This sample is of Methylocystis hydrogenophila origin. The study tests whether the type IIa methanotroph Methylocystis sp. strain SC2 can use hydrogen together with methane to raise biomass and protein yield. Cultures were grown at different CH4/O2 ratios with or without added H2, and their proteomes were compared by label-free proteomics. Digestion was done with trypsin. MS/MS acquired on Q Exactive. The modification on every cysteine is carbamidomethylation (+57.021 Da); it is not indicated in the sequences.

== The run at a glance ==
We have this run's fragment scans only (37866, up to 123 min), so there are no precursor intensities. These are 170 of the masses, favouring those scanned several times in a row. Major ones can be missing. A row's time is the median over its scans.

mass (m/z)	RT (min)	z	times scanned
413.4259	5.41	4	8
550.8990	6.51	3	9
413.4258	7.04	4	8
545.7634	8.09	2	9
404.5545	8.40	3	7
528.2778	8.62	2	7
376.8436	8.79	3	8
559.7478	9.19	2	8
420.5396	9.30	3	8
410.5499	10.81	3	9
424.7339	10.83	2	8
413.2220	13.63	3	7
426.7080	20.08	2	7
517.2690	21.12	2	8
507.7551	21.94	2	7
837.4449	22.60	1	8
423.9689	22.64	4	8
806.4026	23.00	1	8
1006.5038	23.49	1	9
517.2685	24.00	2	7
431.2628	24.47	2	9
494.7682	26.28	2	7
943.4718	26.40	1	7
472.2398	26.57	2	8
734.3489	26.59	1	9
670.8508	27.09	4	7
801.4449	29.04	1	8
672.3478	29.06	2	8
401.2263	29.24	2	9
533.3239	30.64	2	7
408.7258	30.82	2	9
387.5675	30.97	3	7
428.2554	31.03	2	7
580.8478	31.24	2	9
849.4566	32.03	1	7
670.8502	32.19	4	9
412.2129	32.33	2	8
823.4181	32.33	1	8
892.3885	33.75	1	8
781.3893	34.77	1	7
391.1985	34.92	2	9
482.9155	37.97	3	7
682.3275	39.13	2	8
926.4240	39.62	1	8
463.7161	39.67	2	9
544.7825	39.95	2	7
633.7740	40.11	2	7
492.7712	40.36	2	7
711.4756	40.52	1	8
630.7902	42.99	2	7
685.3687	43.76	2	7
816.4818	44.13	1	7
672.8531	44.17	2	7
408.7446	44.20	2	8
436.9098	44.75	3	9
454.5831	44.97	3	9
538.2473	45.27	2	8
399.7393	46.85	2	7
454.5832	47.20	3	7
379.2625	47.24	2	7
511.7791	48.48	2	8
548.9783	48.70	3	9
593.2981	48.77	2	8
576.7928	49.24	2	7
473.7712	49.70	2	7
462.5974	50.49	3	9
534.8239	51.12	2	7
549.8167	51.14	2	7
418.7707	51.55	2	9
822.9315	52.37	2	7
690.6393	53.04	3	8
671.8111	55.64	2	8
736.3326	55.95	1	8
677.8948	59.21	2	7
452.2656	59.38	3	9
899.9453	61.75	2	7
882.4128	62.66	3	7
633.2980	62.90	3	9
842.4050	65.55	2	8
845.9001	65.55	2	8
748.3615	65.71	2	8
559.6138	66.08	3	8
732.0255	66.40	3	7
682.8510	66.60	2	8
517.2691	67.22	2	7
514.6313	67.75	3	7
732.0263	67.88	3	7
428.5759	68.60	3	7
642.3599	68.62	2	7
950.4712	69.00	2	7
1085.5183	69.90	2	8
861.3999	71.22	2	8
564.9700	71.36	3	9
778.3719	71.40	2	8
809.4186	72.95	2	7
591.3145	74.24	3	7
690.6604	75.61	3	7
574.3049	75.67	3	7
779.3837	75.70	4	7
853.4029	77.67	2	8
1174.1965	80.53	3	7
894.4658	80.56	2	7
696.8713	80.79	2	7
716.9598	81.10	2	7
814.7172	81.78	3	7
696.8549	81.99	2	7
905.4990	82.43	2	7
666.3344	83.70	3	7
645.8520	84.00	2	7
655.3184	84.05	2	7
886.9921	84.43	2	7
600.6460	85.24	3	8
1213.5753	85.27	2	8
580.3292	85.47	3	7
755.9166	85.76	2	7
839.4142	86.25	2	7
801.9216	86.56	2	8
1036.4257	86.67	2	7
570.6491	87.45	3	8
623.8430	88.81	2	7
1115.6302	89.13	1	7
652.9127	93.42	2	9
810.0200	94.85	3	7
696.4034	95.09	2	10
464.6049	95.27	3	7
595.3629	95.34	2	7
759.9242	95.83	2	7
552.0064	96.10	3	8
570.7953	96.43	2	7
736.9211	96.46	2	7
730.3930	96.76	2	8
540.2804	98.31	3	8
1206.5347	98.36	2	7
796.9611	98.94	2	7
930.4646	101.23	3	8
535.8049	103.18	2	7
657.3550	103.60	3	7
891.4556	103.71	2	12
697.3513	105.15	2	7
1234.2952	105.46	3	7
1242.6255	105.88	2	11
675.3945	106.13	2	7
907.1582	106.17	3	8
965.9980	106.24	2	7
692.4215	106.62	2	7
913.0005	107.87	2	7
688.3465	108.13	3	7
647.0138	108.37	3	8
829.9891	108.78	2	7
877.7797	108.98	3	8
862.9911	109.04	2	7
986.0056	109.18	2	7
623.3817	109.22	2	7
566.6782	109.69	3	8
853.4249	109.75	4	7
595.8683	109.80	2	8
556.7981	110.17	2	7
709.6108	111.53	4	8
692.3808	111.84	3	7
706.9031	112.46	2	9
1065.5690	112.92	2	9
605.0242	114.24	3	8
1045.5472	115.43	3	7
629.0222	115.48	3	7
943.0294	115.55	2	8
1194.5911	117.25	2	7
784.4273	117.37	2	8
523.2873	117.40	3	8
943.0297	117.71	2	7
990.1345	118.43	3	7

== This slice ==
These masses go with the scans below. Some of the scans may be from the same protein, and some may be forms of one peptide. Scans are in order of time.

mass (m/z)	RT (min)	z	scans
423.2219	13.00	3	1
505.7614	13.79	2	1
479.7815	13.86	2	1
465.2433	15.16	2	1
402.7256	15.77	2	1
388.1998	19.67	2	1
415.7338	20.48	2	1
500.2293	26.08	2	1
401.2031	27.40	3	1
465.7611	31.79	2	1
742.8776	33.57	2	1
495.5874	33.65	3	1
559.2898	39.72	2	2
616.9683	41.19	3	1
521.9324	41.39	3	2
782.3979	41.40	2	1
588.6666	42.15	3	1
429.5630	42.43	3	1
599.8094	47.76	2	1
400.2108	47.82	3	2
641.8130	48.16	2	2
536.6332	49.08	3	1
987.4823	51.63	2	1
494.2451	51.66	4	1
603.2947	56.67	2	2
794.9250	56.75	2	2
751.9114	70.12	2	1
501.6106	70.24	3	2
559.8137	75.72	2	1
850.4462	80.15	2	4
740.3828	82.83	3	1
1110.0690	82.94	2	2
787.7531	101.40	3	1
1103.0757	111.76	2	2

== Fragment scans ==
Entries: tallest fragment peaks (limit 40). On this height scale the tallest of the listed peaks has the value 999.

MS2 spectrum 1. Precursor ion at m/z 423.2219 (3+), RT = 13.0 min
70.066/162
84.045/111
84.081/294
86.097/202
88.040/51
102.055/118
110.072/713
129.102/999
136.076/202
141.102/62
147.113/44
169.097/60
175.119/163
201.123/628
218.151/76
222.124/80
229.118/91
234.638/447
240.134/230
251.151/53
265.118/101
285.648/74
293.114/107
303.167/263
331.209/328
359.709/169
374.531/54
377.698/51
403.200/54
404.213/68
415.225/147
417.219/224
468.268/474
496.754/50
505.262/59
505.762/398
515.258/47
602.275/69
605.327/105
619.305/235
Peak labels: imm(E-H2O) at 84.045; imm(K-NH3) at 84.081; imm(L/I) at 86.097; a1 at 102.055; imm(H) at 110.072; imm(Y) at 136.076; y1 at 175.119; y4²⁺ at 234.638; b2-H2O at 240.134; LH internal at 251.151; YE-CO internal at 265.118; YE internal at 293.114; y5²⁺ at 303.167; y3 at 331.209; y6²⁺ at 359.709; b3-H2O at 403.200; y7-H2O²⁺ at 415.225; prec-H2O³⁺ at 417.219; y4 at 468.268; y8-H2O²⁺ at 496.754; y8²⁺ at 505.762; y5 at 605.327
Sequences that fit: {"EKYELHHGVR": "99%"}

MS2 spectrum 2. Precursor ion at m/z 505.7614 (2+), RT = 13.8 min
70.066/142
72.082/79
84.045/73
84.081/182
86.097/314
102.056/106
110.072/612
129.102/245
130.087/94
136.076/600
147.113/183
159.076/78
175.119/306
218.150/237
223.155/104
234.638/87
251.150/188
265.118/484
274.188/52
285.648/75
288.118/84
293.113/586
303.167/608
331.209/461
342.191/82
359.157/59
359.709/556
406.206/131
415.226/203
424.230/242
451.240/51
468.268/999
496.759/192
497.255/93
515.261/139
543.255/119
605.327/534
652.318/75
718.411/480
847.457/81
Relative to scan 1, this peptide measures about 257.14 Da lighter. Shared peaks include that scan's y1, y3, y4, y4²⁺, y5, y5²⁺ and y6²⁺.
Peak labels: imm(V) at 72.082; imm(E-H2O) at 84.045; imm(L/I) at 86.097; imm(E) at 102.056; imm(H) at 110.072; imm(Y) at 136.076; y1 at 175.119; LH-CO internal at 223.155; y4²⁺ at 234.638; LH internal at 251.150; a2 at 265.118; y2 at 274.188; b2 at 293.113; y5²⁺ at 303.167; y3 at 331.209; y6²⁺ at 359.709; y7-H2O²⁺ at 415.226; y7²⁺ at 424.230; y4-NH3 at 451.240; y4 at 468.268; prec-H2O²⁺ at 496.759; a4 at 515.261; b4 at 543.255; y5 at 605.327; y6 at 718.411; y7 at 847.457
Sequences that fit: {"YELHHGVR": "99%"}

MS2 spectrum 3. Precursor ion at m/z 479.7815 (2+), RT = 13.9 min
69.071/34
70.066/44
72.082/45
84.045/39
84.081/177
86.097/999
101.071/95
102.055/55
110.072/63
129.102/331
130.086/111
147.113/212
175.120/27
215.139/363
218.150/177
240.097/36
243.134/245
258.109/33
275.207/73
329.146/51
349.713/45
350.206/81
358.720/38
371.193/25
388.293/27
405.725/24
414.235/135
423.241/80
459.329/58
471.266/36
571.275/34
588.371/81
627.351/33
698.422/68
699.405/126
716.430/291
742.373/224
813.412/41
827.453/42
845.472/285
Peak labels: imm(E-H2O) at 84.045; imm(K-NH3) at 84.081; imm(L/I) at 86.097; imm(Q) at 101.071; imm(E) at 102.055; y1-H2O at 129.102; y1-NH3 at 130.086; y1 at 147.113; a2 at 215.139; EQ-H2O internal at 240.097; b2 at 243.134; EQ internal at 258.109; y2 at 275.207; QEA internal at 329.146; y6-H2O²⁺ at 349.713; y6-NH3²⁺ at 350.206; y6²⁺ at 358.720; b3 at 371.193; y3 at 388.293; y7-H2O²⁺ at 414.235; y7²⁺ at 423.241; y4 at 459.329; prec-NH3²⁺ at 471.266; b5 at 571.275; y5 at 588.371; y6-H2O at 698.422; y6-NH3 at 699.405; y6 at 716.430; y7 at 845.472
Sequences that fit: {"IEQEALKK": "99%"}

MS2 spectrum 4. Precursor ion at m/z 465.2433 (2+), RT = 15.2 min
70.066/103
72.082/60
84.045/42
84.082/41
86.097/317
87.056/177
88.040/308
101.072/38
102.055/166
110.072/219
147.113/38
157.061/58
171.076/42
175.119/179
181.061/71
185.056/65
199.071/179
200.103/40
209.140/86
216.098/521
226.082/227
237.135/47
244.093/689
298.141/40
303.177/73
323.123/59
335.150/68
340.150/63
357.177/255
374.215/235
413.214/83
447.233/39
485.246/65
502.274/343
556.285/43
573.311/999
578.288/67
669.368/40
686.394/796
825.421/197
Peak labels: imm(E-H2O) at 84.045; imm(L/I) at 86.097; a1 at 87.056; imm(Q) at 101.072; imm(E) at 102.055; y1 at 175.119; AQ internal at 200.103; a2 at 216.098; b2-H2O at 226.082; b2 at 244.093; y2 at 303.177; b3-NH3 at 340.150; b3 at 357.177; y3 at 374.215; y4-NH3 at 485.246; y4 at 502.274; y5-NH3 at 556.285; y5 at 573.311; y6-NH3 at 669.368; y6 at 686.394
Sequences that fit: {"NELAQAQR": "55%", "DQIAQAQR": "40%"}

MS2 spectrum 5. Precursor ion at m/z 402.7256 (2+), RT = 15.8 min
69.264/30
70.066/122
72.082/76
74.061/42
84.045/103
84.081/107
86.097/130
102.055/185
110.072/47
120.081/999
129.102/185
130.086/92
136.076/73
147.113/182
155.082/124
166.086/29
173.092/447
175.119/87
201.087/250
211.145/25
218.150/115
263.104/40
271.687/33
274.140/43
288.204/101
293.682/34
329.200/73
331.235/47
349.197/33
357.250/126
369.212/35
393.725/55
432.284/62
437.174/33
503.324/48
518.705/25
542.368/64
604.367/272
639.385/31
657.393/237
Peak labels: imm(T) at 74.061; imm(E-H2O) at 84.045; imm(K-NH3) at 84.081; imm(L/I) at 86.097; imm(E) at 102.055; y1-H2O at 129.102; y1-NH3 at 130.086; y1 at 147.113; a2 at 173.092; b2 at 201.087; y2 at 218.150; a3 at 274.140; y6-H2O²⁺ at 293.682; y3 at 331.235; prec-H2O²⁺ at 393.725; y4 at 432.284; y5 at 503.324; y6 at 604.367
Sequences that fit: {"AETATLAK": "99%"}

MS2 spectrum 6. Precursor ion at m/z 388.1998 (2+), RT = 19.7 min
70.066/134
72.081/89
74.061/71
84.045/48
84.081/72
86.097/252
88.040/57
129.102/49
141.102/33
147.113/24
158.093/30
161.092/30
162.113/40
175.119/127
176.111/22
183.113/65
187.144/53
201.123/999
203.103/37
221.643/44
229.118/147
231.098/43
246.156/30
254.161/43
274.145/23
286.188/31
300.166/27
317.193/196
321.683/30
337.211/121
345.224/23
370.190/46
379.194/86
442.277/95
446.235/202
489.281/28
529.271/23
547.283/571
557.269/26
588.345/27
Peak labels: imm(T) at 74.061; imm(E-H2O) at 84.045; imm(L/I) at 86.097; a1 at 88.040; y1-NH3 at 158.093; y1 at 175.119; a2 at 201.123; TE-CO internal at 203.103; b2 at 229.118; TE internal at 231.098; y2 at 246.156; y5²⁺ at 274.145; y3-NH3 at 300.166; y3 at 317.193; y6-H2O²⁺ at 321.683; prec-H2O²⁺ at 379.194; y4 at 446.235; y5-H2O at 529.271; y5 at 547.283
Sequences that fit: {"DLTEAAR": "98%"}

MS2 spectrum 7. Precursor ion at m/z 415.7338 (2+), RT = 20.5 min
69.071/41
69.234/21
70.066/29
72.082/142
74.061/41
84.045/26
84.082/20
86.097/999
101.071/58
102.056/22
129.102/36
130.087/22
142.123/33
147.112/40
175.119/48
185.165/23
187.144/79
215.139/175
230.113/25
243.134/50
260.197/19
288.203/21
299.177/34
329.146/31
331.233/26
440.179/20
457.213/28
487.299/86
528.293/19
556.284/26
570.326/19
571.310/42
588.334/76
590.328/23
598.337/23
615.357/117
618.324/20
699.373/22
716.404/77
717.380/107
Against scan 3, the neutral mass is about 128.10 Da lighter. Shared peaks include scan 3's b2 and y1. Moved by the same mass: that scan's y3 to 260.197 (y2 here), y4 to 331.233 (y3 here), y6 to 588.334 (y5 here), y7 to 717.380 (y6 here).
Peak labels: imm(E-H2O) at 84.045; imm(K-NH3) at 84.082; imm(L/I) at 86.097; imm(Q) at 101.071; imm(E) at 102.056; y1-H2O at 129.102; y1-NH3 at 130.087; y1 at 147.112; a2 at 215.139; b2 at 243.134; y2 at 260.197; QEA internal at 329.146; y3 at 331.233; y5-H2O at 570.326; y5-NH3 at 571.310; y5 at 588.334; y6-H2O at 699.373; y6 at 717.380
Sequences that fit: {"IEQEALK": "98%"}

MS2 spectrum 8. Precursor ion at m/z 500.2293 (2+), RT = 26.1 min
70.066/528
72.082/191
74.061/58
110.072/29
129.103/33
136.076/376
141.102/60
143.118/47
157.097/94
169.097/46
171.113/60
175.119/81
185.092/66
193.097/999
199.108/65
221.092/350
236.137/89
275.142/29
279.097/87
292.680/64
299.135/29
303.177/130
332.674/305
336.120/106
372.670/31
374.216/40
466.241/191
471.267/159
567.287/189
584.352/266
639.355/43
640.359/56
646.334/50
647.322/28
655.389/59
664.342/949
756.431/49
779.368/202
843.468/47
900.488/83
Peak labels: imm(P) at 70.066; imm(T) at 74.061; imm(Y) at 136.076; PT-CO internal at 171.113; y1 at 175.119; a2 at 193.097; PT internal at 199.108; b2 at 221.092; y5-H2O²⁺ at 275.142; YD internal at 279.097; y3 at 303.177; y6²⁺ at 332.674; b3 at 336.120; y4 at 466.241; y5 at 567.287; y6-H2O at 646.334; y6 at 664.342; y7 at 779.368
Sequences that fit: {"GYDPTYGAR": "99%"}

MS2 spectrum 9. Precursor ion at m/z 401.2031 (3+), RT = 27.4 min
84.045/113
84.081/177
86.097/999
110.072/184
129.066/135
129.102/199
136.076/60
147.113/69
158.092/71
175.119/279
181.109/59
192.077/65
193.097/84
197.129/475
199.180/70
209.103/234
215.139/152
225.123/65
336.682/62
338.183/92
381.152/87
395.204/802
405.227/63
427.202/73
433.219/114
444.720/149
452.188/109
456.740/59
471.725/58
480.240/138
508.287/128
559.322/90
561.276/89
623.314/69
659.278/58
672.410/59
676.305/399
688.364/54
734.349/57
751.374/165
Peak labels: imm(E-H2O) at 84.045; imm(L/I) at 86.097; imm(H) at 110.072; imm(Y) at 136.076; y1-NH3 at 158.092; y1 at 175.119; AH-CO internal at 181.109; AH internal at 209.103; a2 at 215.139; b2-H2O at 225.123; y2 at 338.183; HQD internal at 381.152; y3 at 395.204; b4-H2O at 433.219; y7²⁺ at 444.720; AHQD internal at 452.188; y8-NH3²⁺ at 471.725; y8²⁺ at 480.240; y4 at 508.287; b5-H2O at 561.276; y5 at 623.314; b6-H2O at 676.305; y6-NH3 at 734.349; y6 at 751.374
Sequences that fit: {"EIAHQDIGYR": "99%"}

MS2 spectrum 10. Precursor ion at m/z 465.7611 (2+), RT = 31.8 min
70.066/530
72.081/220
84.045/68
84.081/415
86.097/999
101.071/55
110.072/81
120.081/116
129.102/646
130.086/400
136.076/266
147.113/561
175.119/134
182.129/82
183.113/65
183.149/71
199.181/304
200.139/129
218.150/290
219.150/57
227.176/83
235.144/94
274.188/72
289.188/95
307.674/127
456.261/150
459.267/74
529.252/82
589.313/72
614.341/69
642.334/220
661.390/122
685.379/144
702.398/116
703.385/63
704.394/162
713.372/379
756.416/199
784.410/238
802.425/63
Peak labels: imm(K-NH3) at 84.081; imm(L/I) at 86.097; y1-H2O at 129.102; y1-NH3 at 130.086; y1 at 147.113; y2-H2O at 200.139; y2 at 218.150; y3 at 289.188; b4 at 529.252; a5 at 614.341; b5 at 642.334; a6 at 685.379; y6 at 703.385; b6 at 713.372; a7 at 756.416; b7 at 784.410
Sequences that fit: {"ARDWLAAK": "99%"}

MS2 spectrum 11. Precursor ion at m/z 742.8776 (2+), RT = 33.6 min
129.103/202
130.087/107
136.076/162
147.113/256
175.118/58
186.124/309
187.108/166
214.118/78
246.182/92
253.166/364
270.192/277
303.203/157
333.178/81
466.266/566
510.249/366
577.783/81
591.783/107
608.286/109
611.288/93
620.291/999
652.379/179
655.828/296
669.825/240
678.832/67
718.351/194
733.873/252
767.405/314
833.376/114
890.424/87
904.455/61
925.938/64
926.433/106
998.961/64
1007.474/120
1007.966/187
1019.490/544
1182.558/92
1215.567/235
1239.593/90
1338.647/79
Peak labels: y1-H2O at 129.103; y1-NH3 at 130.087; imm(Y) at 136.076; y1 at 147.113; y2 at 246.182; b2-NH3 at 253.166; b2 at 270.192; y3 at 303.203; y4 at 466.266; b9²⁺ at 510.249; b10²⁺ at 591.783; y11²⁺ at 608.286; b11-H2O²⁺ at 611.288; b11²⁺ at 620.291; b6 at 652.379; b12²⁺ at 669.825; y6 at 718.351; prec-H2O²⁺ at 733.873; b7 at 767.405; y7 at 833.376; b8 at 904.455; b9 at 1019.490; b10 at 1182.558; y11 at 1215.567; b12 at 1338.647
Sequences that fit: {"LRPGIDDHDYGVK": "99%"}

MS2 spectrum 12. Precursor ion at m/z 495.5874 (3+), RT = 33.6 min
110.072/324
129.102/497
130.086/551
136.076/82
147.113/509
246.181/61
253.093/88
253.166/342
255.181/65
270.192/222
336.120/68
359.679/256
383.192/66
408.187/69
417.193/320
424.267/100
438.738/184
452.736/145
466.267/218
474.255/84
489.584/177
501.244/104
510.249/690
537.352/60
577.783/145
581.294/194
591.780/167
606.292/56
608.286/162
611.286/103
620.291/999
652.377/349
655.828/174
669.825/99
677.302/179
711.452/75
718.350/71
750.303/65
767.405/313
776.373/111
The same neutral mass as scan 11, in a different charge state and at about the same time. The peaks in common include scan 11's b10²⁺, b11²⁺, b12²⁺, y1, y2, y4, y6 and y11²⁺.
Peak labels: imm(H) at 110.072; y1-H2O at 129.102; y1-NH3 at 130.086; imm(Y) at 136.076; y1 at 147.113; y2 at 246.181; DH internal at 253.093; b2-NH3 at 253.166; b2 at 270.192; DYG internal at 336.120; y6²⁺ at 359.679; PGID internal at 383.192; y7-H2O²⁺ at 408.187; y7²⁺ at 417.193; b4 at 424.267; b8²⁺ at 452.736; y4 at 466.267; prec-H2O³⁺ at 489.584; b9-H2O²⁺ at 501.244; b9²⁺ at 510.249; b5 at 537.352; y5 at 581.294; b10²⁺ at 591.780; y11²⁺ at 608.286; b11-H2O²⁺ at 611.286; b11²⁺ at 620.291; b6 at 652.377; b12²⁺ at 669.825; y6 at 718.350; b7 at 767.405
Sequences that fit: {"LRPGIDDHDYGVK": "99%"}

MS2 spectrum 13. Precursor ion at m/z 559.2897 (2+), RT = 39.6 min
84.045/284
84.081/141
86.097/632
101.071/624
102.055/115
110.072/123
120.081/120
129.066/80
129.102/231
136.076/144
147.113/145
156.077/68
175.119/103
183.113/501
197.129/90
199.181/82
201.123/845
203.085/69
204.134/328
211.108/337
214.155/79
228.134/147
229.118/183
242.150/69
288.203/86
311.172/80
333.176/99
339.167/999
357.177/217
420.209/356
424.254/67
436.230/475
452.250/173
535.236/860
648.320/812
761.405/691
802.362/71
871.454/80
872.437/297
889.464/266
Peak labels: imm(E-H2O) at 84.045; imm(K-NH3) at 84.081; imm(L/I) at 86.097; imm(Q) at 101.071; a1 at 102.055; y1-H2O at 129.102; y1 at 147.113; a2 at 201.123; y2 at 204.134; b2-H2O at 211.108; QL-CO internal at 214.155; VQ internal at 228.134; b2 at 229.118; QL internal at 242.150; y3 at 333.176; b3-H2O at 339.167; b3 at 357.177; y4 at 420.209; y8-H2O²⁺ at 436.230; b4-H2O at 452.250; y5 at 535.236; y6 at 648.320; y7 at 761.405; y8-H2O at 871.454; y8-NH3 at 872.437; y8 at 889.464
Sequences that fit: {"EVQLIDSEGK": "99%"}

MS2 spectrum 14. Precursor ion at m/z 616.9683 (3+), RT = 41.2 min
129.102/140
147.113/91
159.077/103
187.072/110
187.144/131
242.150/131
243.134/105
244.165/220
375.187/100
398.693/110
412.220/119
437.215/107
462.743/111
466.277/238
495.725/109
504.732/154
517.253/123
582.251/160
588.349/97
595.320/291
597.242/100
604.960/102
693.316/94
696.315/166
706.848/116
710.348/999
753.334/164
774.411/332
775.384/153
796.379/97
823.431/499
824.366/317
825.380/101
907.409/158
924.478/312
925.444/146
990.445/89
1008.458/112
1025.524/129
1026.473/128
Peak labels: y1-H2O at 129.102; y1 at 147.113; a2 at 159.077; b2 at 187.072; EL internal at 243.134; y6²⁺ at 412.220; b4 at 437.215; y7²⁺ at 462.743; y3 at 466.277; b10-H2O²⁺ at 504.732; y13³⁺ at 517.253; y4 at 595.320; b5 at 597.242; y5-NH3 at 693.316; b6 at 696.315; y12²⁺ at 706.848; y5 at 710.348; b7 at 753.334; a8 at 796.379; y6 at 823.431; b8 at 824.366; b9-H2O at 907.409; y7 at 924.478; b10-H2O at 1008.458; y8 at 1025.524; b10 at 1026.473
Sequences that fit: {"GELHCVGATTLN[Deamidated]EYRK": "99%"}

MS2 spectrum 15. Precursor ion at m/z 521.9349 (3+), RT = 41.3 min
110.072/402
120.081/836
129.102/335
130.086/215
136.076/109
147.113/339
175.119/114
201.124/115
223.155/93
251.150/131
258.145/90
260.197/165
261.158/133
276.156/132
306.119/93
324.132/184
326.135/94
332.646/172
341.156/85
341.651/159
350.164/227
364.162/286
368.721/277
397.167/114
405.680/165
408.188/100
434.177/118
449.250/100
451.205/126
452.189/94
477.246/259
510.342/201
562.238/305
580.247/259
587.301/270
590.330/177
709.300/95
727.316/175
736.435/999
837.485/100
Peak labels: imm(H) at 110.072; imm(F) at 120.081; y1-H2O at 129.102; y1-NH3 at 130.086; y1 at 147.113; HI-CO internal at 223.155; HI internal at 251.150; y2 at 260.197; b3-H2O at 306.119; b3 at 324.132; b6²⁺ at 364.162; y6²⁺ at 368.721; b7-H2O²⁺ at 405.680; b4-H2O at 434.177; GHQQ internal at 451.205; b4 at 452.189; PEHI internal at 477.246; y4 at 510.342; b5-H2O at 562.238; b5 at 580.247; PEHIL internal at 590.330; b6-H2O at 709.300; b6 at 727.316; y6 at 736.435; y7 at 837.485
Sequences that fit: {"EGHQQFTPEHILK": "99%"}

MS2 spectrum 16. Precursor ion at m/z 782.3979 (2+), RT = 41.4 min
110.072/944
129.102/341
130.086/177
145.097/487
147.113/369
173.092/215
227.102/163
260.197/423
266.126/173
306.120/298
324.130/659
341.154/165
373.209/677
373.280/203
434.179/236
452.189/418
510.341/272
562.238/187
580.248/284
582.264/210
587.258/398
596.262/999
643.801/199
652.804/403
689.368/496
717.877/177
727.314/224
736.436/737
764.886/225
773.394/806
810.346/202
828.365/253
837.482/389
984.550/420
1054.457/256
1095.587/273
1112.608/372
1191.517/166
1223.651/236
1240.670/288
Same neutral mass as scan 15, at another charge and at about the same time. Shared peaks include that scan's b4, b5, b6, y1, y2, y4, y6 and y7.
Peak labels: imm(H) at 110.072; y1-H2O at 129.102; y1-NH3 at 130.086; y1 at 147.113; PE internal at 227.102; y2 at 260.197; HQ internal at 266.126; b3-H2O at 306.120; b3 at 324.130; y3 at 373.280; b4-H2O at 434.179; b4 at 452.189; y4 at 510.341; b5-H2O at 562.238; b5 at 580.248; b10-H2O²⁺ at 587.258; b10²⁺ at 596.262; b11-H2O²⁺ at 643.801; b11²⁺ at 652.804; y11²⁺ at 689.368; y12²⁺ at 717.877; b6 at 727.314; y6 at 736.436; prec-H2O²⁺ at 773.394; b7-H2O at 810.346; b7 at 828.365; y7 at 837.482; y8 at 984.550; b9 at 1054.457; y9-NH3 at 1095.587; y9 at 1112.608; b10 at 1191.517; y10-NH3 at 1223.651; y10 at 1240.670
Sequences that fit: {"EGHQQFTPEHILK": "99%"}

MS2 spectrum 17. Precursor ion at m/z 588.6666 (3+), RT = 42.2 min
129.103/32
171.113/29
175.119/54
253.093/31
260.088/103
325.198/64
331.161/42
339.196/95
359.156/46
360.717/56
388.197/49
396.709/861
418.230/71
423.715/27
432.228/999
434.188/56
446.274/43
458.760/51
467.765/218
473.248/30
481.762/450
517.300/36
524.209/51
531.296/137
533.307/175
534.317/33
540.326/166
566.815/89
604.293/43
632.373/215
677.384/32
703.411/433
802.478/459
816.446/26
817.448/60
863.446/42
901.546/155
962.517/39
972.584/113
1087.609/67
Peak labels: AV internal at 171.113; y1 at 175.119; HD internal at 253.093; b6²⁺ at 339.196; b7-NH3²⁺ at 388.197; b7²⁺ at 396.709; b8-NH3²⁺ at 423.715; b8²⁺ at 432.228; y4 at 446.274; b9-NH3²⁺ at 473.248; b9²⁺ at 481.762; b10²⁺ at 531.296; y5 at 533.307; b5 at 540.326; b11²⁺ at 566.815; y6 at 632.373; b6 at 677.384; y7 at 703.411; y8 at 802.478; b8 at 863.446; y9 at 901.546; b9 at 962.517; y10 at 972.584; y11 at 1087.609
Sequences that fit: {"RVVGQHDAVVAVSTAVR": "99%"}

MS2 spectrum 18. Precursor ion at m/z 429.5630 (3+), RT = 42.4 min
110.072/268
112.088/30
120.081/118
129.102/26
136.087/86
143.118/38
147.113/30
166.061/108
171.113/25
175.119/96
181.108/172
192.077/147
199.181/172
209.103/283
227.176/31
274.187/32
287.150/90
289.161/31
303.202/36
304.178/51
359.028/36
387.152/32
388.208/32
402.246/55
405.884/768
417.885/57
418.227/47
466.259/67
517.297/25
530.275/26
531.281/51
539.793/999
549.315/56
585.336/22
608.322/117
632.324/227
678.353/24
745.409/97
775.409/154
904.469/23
Peak labels: imm(H) at 110.072; imm(R-NH3) at 112.088; imm(F) at 120.081; y1 at 175.119; a2 at 181.108; b2 at 209.103; y2 at 289.161; FR internal at 304.178; y6²⁺ at 388.208; y3 at 402.246; y9³⁺ at 405.884; y7²⁺ at 466.259; FRPE internal at 530.275; y8-NH3²⁺ at 531.281; y8²⁺ at 539.793; y4 at 549.315; y9²⁺ at 608.322; y5 at 678.353; y6 at 775.409
Sequences that fit: {"AHFRPEFLNR": "99%"}

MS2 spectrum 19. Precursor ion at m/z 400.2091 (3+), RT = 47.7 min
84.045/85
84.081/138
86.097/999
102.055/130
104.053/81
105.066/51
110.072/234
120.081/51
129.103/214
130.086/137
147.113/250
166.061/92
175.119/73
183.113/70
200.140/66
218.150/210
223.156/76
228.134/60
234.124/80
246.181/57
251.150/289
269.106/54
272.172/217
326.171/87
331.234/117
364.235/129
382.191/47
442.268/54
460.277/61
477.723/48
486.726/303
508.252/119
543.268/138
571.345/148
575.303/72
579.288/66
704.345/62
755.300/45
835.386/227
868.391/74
Peak labels: imm(E-H2O) at 84.045; imm(K-NH3) at 84.081; imm(L/I) at 86.097; imm(E) at 102.055; imm(M) at 104.053; imm(H) at 110.072; y1-H2O at 129.103; y1-NH3 at 130.086; y1 at 147.113; y2-H2O at 200.140; y2 at 218.150; LH-CO internal at 223.156; LH internal at 251.150; HM internal at 269.106; y3 at 331.234; b3 at 364.235; LHM internal at 382.191; y4-H2O at 442.268; y4 at 460.277; y8-H2O²⁺ at 477.723; y8²⁺ at 486.726; y9²⁺ at 543.268; y5 at 575.303; y6 at 704.345; y7 at 835.386; b7 at 868.391
Sequences that fit: {"LLHMEDELAK": "99%"}

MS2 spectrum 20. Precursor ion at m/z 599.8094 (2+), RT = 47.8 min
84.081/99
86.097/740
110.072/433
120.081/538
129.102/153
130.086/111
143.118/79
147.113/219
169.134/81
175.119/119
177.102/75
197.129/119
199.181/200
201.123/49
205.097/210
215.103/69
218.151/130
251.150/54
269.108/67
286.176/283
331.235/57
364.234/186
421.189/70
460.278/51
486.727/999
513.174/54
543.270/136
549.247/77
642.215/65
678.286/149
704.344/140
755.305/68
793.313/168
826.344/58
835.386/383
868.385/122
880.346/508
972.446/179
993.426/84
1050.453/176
The same neutral mass as scan 19, at another charge and at about the same time. Recurring here: that scan's y1, y2, y3, y4, y6, y7, y8²⁺ and y9²⁺.
Peak labels: imm(K-NH3) at 84.081; imm(L/I) at 86.097; imm(H) at 110.072; y1-H2O at 129.102; y1-NH3 at 130.086; y1 at 147.113; a2 at 199.181; y2-NH3 at 201.123; y2 at 218.151; LH internal at 251.150; HM internal at 269.108; y3 at 331.235; b3 at 364.234; y4 at 460.278; y8²⁺ at 486.727; HMED internal at 513.174; y9²⁺ at 543.270; y6 at 704.344; y7 at 835.386; b7 at 868.385; y8 at 972.446
Sequences that fit: {"LLHMEDELAK": "99%"}
Looks chimeric with: FGLSDEQMDR [z=2] - y1 at 175.119; b2 at 205.097; y3 at 421.189; y4 at 549.247; y5 at 678.286; y6 at 793.313; y7 at 880.346; y8 at 993.426; y9 at 1050.453

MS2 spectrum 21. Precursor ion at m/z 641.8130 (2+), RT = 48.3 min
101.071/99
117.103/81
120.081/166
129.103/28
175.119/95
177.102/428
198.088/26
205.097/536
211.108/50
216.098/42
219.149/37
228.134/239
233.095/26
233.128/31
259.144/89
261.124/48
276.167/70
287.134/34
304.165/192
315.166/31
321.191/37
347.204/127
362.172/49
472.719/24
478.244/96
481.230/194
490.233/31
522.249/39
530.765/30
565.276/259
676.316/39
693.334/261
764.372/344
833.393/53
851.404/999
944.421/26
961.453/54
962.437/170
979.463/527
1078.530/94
Peak labels: imm(Q) at 101.071; imm(F) at 120.081; y1 at 175.119; a2 at 177.102; QS-H2O internal at 198.088; b2 at 205.097; QS internal at 216.098; VQ internal at 228.134; y2 at 276.167; QSA internal at 287.134; b3 at 304.165; VQS internal at 315.166; y3 at 347.204; y4 at 478.244; y9-H2O²⁺ at 481.230; y9²⁺ at 490.233; y10-H2O²⁺ at 530.765; y5 at 565.276; y6 at 693.334; y7 at 764.372; y8-H2O at 833.393; y8 at 851.404; y9-H2O at 961.453; y9-NH3 at 962.437; y9 at 979.463; y10 at 1078.530
Sequences that fit: {"GFVQSAQSMATR": "99%"}

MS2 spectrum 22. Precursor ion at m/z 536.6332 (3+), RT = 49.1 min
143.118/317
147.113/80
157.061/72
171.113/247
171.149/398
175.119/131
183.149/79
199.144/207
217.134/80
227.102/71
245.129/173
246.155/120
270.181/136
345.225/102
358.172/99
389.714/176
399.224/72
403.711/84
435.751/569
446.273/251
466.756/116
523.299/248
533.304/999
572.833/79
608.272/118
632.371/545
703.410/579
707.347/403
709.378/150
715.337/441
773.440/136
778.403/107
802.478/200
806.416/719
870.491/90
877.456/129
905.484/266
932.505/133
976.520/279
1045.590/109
Compared with scan 17, this peptide measures about 156.10 Da lighter. The peaks in common include that scan's y1, y4, y5, y6, y7 and y8. Shifted by that mass, divided by the ion's charge: that scan's b8 to 707.347 (b7 here), b9 to 806.416 (b8 here), b9²⁺ to 403.711 (b8²⁺ here).
Peak labels: AV-CO internal at 143.118; AV internal at 171.113; a2 at 171.149; y1 at 175.119; b2 at 199.144; AVV internal at 270.181; y3 at 345.225; b8²⁺ at 403.711; y4 at 446.273; y5 at 533.304; y6 at 632.371; y7 at 703.410; b7 at 707.347; y8 at 802.478; b8 at 806.416; b9 at 905.484; b10 at 976.520
Sequences that fit: {"VVGQHDAVVAVSTAVR": "99%"}

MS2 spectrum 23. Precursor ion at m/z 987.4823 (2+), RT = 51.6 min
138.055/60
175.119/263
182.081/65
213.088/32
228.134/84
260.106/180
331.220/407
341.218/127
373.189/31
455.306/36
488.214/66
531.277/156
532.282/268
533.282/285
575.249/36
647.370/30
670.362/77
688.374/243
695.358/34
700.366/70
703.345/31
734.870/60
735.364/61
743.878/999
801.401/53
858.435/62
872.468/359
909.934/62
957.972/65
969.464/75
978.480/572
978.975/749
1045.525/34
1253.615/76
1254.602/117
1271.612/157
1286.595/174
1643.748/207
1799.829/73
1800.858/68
Peak labels: y1 at 175.119; b2 at 260.106; y2 at 331.220; b3 at 373.189; b4 at 488.214; b5 at 575.249; y5-H2O at 670.362; y5 at 688.374; y11²⁺ at 700.366; b6 at 703.345; y12-H2O²⁺ at 734.870; y12-NH3²⁺ at 735.364; y12²⁺ at 743.878; y13²⁺ at 801.401; prec-H2O²⁺ at 978.480; prec-NH3²⁺ at 978.975; y8 at 1045.525; y10-H2O at 1253.615; y10-NH3 at 1254.602; y10 at 1271.612; b11 at 1286.595; b14 at 1643.748; b15 at 1799.829
Sequences that fit: {"MQIDSKPEELDELDRR": "99%"}

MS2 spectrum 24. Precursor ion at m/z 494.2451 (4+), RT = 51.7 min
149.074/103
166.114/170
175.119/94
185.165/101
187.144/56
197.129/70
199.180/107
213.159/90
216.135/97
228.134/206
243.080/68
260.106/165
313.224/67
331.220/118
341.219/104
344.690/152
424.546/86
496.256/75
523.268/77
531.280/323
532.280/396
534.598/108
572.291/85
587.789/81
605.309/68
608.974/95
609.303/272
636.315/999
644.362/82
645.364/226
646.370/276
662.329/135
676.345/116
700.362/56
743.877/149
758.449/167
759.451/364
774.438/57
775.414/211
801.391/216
Same neutral mass as scan 23, in a different charge state and at about the same time. Recurring here: that scan's b2, y1, y2, y11²⁺, y12²⁺ and y13²⁺.
Peak labels: y2²⁺ at 166.114; y1 at 175.119; SK internal at 216.135; b2-NH3 at 243.080; b2 at 260.106; y2 at 331.220; y5²⁺ at 344.690; y10³⁺ at 424.546; y12³⁺ at 496.256; y8²⁺ at 523.268; y13³⁺ at 534.598; y14³⁺ at 572.291; y9²⁺ at 587.789; y10²⁺ at 636.315; y11²⁺ at 700.362; y12²⁺ at 743.877; y13²⁺ at 801.391
Sequences that fit: {"MQIDSKPEELDELDRR": "99%"}
Looks chimeric with: GGIIIPDTAK [z=2] - b3 at 228.134; b4 at 341.219; y5 at 531.280; y6 at 644.362

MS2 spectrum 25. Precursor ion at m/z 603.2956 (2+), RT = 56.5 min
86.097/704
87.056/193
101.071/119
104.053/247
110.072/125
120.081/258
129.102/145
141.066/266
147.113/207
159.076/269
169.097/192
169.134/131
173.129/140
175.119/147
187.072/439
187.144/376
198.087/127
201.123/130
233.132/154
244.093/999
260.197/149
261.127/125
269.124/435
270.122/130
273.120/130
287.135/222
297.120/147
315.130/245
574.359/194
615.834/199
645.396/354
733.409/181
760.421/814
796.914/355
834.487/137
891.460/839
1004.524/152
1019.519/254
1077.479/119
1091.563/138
Peak labels: imm(L/I) at 86.097; imm(N) at 87.056; imm(M) at 104.053; y1-H2O at 129.102; y1 at 147.113; a2 at 159.076; b2 at 187.072; b3 at 244.093; y2 at 260.197; ASN internal at 273.120; a4 at 287.135; b4-H2O at 297.120; b4 at 315.130; y5 at 574.359; y6 at 645.396; y7 at 760.421; y8 at 891.460; y10 at 1019.519
Sequences that fit: {"ADGAMDASNLLK": "99%"}

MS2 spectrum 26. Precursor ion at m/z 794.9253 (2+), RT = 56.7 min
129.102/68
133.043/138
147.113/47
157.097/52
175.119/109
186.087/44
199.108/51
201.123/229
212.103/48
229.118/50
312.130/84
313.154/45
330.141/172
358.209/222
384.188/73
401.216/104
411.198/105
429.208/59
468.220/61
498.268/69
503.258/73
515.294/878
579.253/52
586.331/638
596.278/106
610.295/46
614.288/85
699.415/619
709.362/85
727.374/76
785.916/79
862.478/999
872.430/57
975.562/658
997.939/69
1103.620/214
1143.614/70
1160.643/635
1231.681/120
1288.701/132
Peak labels: a2 at 129.102; b2 at 157.097; y1 at 175.119; GQ internal at 186.087; y4-NH3 at 401.216; b6-H2O at 411.198; b6 at 429.208; b7-H2O at 468.220; y5-NH3 at 498.268; y5 at 515.294; y6 at 586.331; b8-H2O at 596.278; b8 at 614.288; y7 at 699.415; b9-H2O at 709.362; b9 at 727.374; prec-H2O²⁺ at 785.916; y8 at 862.478; b10-H2O at 872.430; y9 at 975.562; y10 at 1103.620; y11-NH3 at 1143.614; y11 at 1160.643; y12 at 1231.681; y13 at 1288.701
Sequences that fit: {"VGGSGAGQLYLAPATAR": "99%"}

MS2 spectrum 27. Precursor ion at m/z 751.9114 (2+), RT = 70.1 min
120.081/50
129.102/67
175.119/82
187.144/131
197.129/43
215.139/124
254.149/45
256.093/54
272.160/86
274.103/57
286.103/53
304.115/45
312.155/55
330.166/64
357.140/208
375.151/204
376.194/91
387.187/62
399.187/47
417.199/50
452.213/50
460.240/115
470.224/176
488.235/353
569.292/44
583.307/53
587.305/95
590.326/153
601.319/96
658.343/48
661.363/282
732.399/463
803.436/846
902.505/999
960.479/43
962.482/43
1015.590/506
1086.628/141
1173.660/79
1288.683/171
Peak labels: y1 at 175.119; a2 at 187.144; b2-H2O at 197.129; b2 at 215.139; SAI-H2O internal at 254.149; DSA-H2O internal at 256.093; SAI internal at 272.160; DSA internal at 274.103; TDS-H2O internal at 286.103; TDS internal at 304.115; b3-H2O at 312.155; b3 at 330.166; TDSA internal at 375.151; y3 at 376.194; DSAI internal at 387.187; b4-H2O at 399.187; b4 at 417.199; a5 at 460.240; b5-H2O at 470.224; b5 at 488.235; b6-H2O at 583.307; y5 at 590.326; b6 at 601.319; y6 at 661.363; y7 at 732.399; y8 at 803.436; y9 at 902.505; y10 at 1015.590; y11 at 1086.628; y12 at 1173.660; y13 at 1288.683
Sequences that fit: {"ITDSAIVAAATLSNR": "99%"}

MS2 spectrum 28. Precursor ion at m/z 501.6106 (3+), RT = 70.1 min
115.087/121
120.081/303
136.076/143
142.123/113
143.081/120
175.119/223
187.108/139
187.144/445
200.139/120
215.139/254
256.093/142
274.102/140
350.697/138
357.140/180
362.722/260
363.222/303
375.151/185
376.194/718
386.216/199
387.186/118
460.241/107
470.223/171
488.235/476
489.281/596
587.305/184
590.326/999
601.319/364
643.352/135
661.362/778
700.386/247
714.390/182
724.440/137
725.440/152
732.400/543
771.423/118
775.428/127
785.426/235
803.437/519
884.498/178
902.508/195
Same neutral mass as scan 27, at another charge and at about the same time. The peaks in common include scan 27's b6, y1, y3, y5, y6, y7, y8 and y9.
Peak labels: AA-CO internal at 115.087; AA internal at 143.081; y1 at 175.119; a2 at 187.144; b2 at 215.139; DSA-H2O internal at 256.093; DSA internal at 274.102; TDSA internal at 375.151; y3 at 376.194; DSAI internal at 387.186; a5 at 460.241; b5-H2O at 470.223; b5 at 488.235; y4 at 489.281; y5 at 590.326; b6 at 601.319; y6-H2O at 643.352; y6 at 661.362; b7 at 700.386; y7-H2O at 714.390; y7 at 732.400; b8 at 771.423; y8-H2O at 785.426; y8 at 803.437; y9-H2O at 884.498; y9 at 902.508
Sequences that fit: {"ITDSAIVAAATLSNR": "99%"}

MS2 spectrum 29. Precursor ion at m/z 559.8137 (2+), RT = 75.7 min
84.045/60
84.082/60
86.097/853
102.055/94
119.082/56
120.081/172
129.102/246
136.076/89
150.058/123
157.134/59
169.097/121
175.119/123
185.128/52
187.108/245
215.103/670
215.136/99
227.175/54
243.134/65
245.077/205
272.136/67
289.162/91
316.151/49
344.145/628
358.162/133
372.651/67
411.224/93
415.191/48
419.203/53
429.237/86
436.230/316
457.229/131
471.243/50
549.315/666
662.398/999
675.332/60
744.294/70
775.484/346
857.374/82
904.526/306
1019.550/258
Peak labels: imm(E-H2O) at 84.045; imm(L/I) at 86.097; imm(E) at 102.055; imm(F) at 120.081; y1 at 175.119; a2 at 187.108; b2 at 215.103; II internal at 227.175; EI internal at 243.134; DE internal at 245.077; y2-NH3 at 272.136; y2 at 289.162; a3 at 316.151; b3 at 344.145; DEI internal at 358.162; y3-NH3 at 419.203; a4 at 429.237; y3 at 436.230; b4 at 457.229; DEII internal at 471.243; y4 at 549.315; y5 at 662.398; y6 at 775.484; y7 at 904.526; y8 at 1019.550
Sequences that fit: {"VDEIILFNR": "99%"}

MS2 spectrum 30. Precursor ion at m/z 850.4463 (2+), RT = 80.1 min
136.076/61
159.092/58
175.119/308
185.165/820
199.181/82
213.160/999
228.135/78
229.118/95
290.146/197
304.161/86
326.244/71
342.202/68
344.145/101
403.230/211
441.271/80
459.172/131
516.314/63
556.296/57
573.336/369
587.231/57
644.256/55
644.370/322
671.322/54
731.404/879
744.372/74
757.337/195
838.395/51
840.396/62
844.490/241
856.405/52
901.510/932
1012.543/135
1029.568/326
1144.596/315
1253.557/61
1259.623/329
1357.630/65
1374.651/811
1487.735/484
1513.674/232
Peak labels: y1 at 175.119; a2 at 185.165; b2 at 213.160; LD internal at 229.118; y2 at 290.146; b3 at 326.244; LLD internal at 342.202; LDD internal at 344.145; y3 at 403.230; b4 at 441.271; LDDD internal at 459.172; y4 at 516.314; b5 at 556.296; y5 at 573.336; y6 at 644.370; b6 at 671.322; y7 at 731.404; y14²⁺ at 744.372; b8-H2O at 838.395; y8 at 844.490; b8 at 856.405; y9 at 901.510; y10-NH3 at 1012.543; y10 at 1029.568; y11 at 1144.596; y12 at 1259.623; y13-NH3 at 1357.630; y13 at 1374.651; y14 at 1487.735
Sequences that fit: {"VLLDDDQGLSAGLIDR": "99%"}

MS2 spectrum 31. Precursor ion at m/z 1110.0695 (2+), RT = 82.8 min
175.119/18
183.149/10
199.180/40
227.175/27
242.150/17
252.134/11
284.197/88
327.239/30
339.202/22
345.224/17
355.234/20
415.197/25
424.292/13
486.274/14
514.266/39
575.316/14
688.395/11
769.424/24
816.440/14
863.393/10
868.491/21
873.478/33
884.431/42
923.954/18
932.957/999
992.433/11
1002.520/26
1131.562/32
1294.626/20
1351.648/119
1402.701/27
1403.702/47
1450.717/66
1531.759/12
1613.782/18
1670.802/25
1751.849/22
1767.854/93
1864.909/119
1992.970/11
Peak labels: y1 at 175.119; a2 at 199.180; b2 at 227.175; IGA internal at 242.150; PPG internal at 252.134; b3 at 284.197; a4 at 327.239; IGAP internal at 339.202; y3 at 345.224; b4 at 355.234; PPGY internal at 415.197; PPGYV internal at 514.266; y5 at 575.316; y6 at 688.395; b8 at 769.424; b9 at 868.491; y9 at 873.478; y17²⁺ at 884.431; y18-H2O²⁺ at 923.954; y18²⁺ at 932.957; y10 at 1002.520; y11 at 1131.562; y12 at 1294.626; y13 at 1351.648; y14 at 1450.717; y15 at 1613.782; y16 at 1670.802; y17 at 1767.854; y18 at 1864.909; y20 at 1992.970
Sequences that fit: {"LIGAPPGYVGYEEGGALTEAVR": "99%"}

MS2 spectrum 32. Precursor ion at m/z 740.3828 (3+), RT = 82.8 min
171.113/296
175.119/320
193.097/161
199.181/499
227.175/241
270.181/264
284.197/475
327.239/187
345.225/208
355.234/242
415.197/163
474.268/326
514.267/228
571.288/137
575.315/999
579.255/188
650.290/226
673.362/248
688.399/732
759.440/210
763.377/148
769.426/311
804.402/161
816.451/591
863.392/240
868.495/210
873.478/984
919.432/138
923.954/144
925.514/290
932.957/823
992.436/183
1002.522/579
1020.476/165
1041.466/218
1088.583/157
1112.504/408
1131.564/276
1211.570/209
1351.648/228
Same neutral mass as scan 31, at another charge and at about the same time. Shared peaks include that scan's y3, y5, y6, y9, y10, y11, y13 and y18²⁺.
Peak labels: IG internal at 171.113; y1 at 175.119; a2 at 199.181; b2 at 227.175; b3 at 284.197; a4 at 327.239; y3 at 345.225; b4 at 355.234; PPGY internal at 415.197; y4 at 474.268; PPGYV internal at 514.267; PPGYVG internal at 571.288; y5 at 575.315; y6 at 688.399; y7 at 759.440; b8 at 769.426; y8 at 816.451; b9 at 868.495; y9 at 873.478; y18-H2O²⁺ at 923.954; b10 at 925.514; y18²⁺ at 932.957; y10 at 1002.522; b11 at 1088.583; y11 at 1131.564; y13 at 1351.648
Sequences that fit: {"LIGAPPGYVGYEEGGALTEAVR": "99%"}
Looks chimeric with: IPSAVGYQPTLATDMGALQER [z=3] - y6 at 673.362; y7 at 804.402; y8 at 919.432; y9 at 1020.476

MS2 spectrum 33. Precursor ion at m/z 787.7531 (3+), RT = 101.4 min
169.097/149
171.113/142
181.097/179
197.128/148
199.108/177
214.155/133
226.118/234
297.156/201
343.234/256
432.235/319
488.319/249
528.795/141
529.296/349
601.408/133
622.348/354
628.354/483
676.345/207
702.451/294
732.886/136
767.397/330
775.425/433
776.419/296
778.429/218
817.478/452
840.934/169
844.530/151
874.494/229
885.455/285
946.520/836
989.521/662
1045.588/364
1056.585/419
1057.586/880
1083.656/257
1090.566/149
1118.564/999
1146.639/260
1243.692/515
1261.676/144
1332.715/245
Peak labels: PT-CO internal at 171.113; PT-H2O internal at 181.097; PV internal at 197.128; PT internal at 199.108; QP internal at 226.118; b3 at 432.235; y4 at 488.319; y5 at 601.408; y11²⁺ at 622.348; b5 at 628.354; y6 at 702.451; b6 at 775.425; y7 at 817.478; b7 at 874.494; y8 at 946.520; b8 at 989.521; y9 at 1045.588; a9 at 1090.566; b9 at 1118.564; y10 at 1146.639; y11 at 1243.692
Sequences that fit: {"RFQPVFVDEPTVEDTISILR": "99%"}

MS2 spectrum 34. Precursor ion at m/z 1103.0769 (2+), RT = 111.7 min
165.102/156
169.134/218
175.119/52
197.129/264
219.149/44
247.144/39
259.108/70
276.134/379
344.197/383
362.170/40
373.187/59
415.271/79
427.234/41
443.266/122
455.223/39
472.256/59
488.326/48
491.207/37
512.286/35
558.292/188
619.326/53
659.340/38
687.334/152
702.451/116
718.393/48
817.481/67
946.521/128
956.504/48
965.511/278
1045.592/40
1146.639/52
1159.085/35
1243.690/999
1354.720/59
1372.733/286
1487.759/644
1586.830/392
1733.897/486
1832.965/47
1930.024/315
Against scan 33, the neutral mass is about 156.10 Da lighter. Recurring here: scan 33's y6, y7, y8, y9, y10 and y11. Shifted by that mass: scan 33's b3 to 276.134 (b2 here), b5 to 472.256 (b4 here), b6 to 619.326 (b5 here), b7 to 718.393 (b6 here).
Peak labels: PV-CO internal at 169.134; y1 at 175.119; PV internal at 197.129; VF-CO internal at 219.149; VF internal at 247.144; b2-NH3 at 259.108; b2 at 276.134; PVF internal at 344.197; FVD internal at 362.170; b3 at 373.187; PVFV internal at 443.266; b4 at 472.256; PVFVD internal at 558.292; b5 at 619.326; PVFVDE internal at 687.334; y6 at 702.451; b6 at 718.393; y7 at 817.481; y8 at 946.521; y17-H2O²⁺ at 956.504; y17²⁺ at 965.511; y9 at 1045.592; y10 at 1146.639; y11 at 1243.690; y12-H2O at 1354.720; y12 at 1372.733; y13 at 1487.759; y14 at 1586.830; y15 at 1733.897; y16 at 1832.965; y17 at 1930.024
Sequences that fit: {"FQPVFVDEPTVEDTISILR": "99%"}

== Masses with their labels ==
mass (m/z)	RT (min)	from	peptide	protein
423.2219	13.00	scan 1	EKYELHHGVR	clpB
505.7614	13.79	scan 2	YELHHGVR	clpB
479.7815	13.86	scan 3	IEQEALKK	clpB
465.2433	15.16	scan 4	NELAQAQR (uncertain)	clpB, if the peptide is right
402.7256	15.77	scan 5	AETATLAK	infC
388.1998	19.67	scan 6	DLTEAAR	clpB
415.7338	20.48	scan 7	IEQEALK	clpB
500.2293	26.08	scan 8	GYDPTYGAR	clpB
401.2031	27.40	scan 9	EIAHQDIGYR	infC
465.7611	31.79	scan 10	ARDWLAAK	clpB
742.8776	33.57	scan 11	LRPGIDDHDYGVK	infC
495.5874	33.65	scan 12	LRPGIDDHDYGVK	infC
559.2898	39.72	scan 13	EVQLIDSEGK	infC
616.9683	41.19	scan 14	GELHCVGATTLN[Deamidated]EYRK	clpB
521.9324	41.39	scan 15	EGHQQFTPEHILK	clpB
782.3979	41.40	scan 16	EGHQQFTPEHILK	clpB
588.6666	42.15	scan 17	RVVGQHDAVVAVSTAVR	clpB
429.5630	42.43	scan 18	AHFRPEFLNR	clpB
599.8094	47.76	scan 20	LLHMEDELAK	clpB
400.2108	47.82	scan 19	LLHMEDELAK	clpB
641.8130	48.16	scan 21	GFVQSAQSMATR	clpB
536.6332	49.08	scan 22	VVGQHDAVVAVSTAVR	clpB
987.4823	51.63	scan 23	MQIDSKPEELDELDRR	clpB
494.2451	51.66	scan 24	MQIDSKPEELDELDRR	clpB
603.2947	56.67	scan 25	ADGAMDASNLLK	clpB
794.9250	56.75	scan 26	VGGSGAGQLYLAPATAR	clpB
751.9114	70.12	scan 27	ITDSAIVAAATLSNR	clpB
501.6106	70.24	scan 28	ITDSAIVAAATLSNR	clpB
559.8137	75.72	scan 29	VDEIILFNR	clpB
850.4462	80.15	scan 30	VLLDDDQGLSAGLIDR	clpB
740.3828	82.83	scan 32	LIGAPPGYVGYEEGGALTEAVR	clpB
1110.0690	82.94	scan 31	LIGAPPGYVGYEEGGALTEAVR	clpB
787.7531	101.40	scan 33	RFQPVFVDEPTVEDTISILR	clpB
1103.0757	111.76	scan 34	FQPVFVDEPTVEDTISILR	clpB

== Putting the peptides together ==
- Scans 1, 2, 3, 6, 7, 8, 10, 14, 15, 16, 17, 18, 19, 20, 21, 22, 23, 24, 25, 26, 27, 28, 29, 30, 31, 32, 33 and 34: 23 peptides of Chaperone protein ClpB (clpB, A0A3G8M8C9, Methylocystis rosea). These scans cover residues 12-52, 74-90, 169-175, 291-302, 308-323, 334-353, 357-381, 405-420, 426-433, 558-584, 645-666, 746-764 and 798-814 of its 874 residues. Scan 4 may belong here too.
- Scans 5, 9, 11, 12 and 13: 4 peptides of Translation initiation factor IF-3 (infC, A0A3G8M4L9, Methylocystis rosea). These scans cover residues 22-31, 97-109, 133-142 and 149-156 of its 175 residues.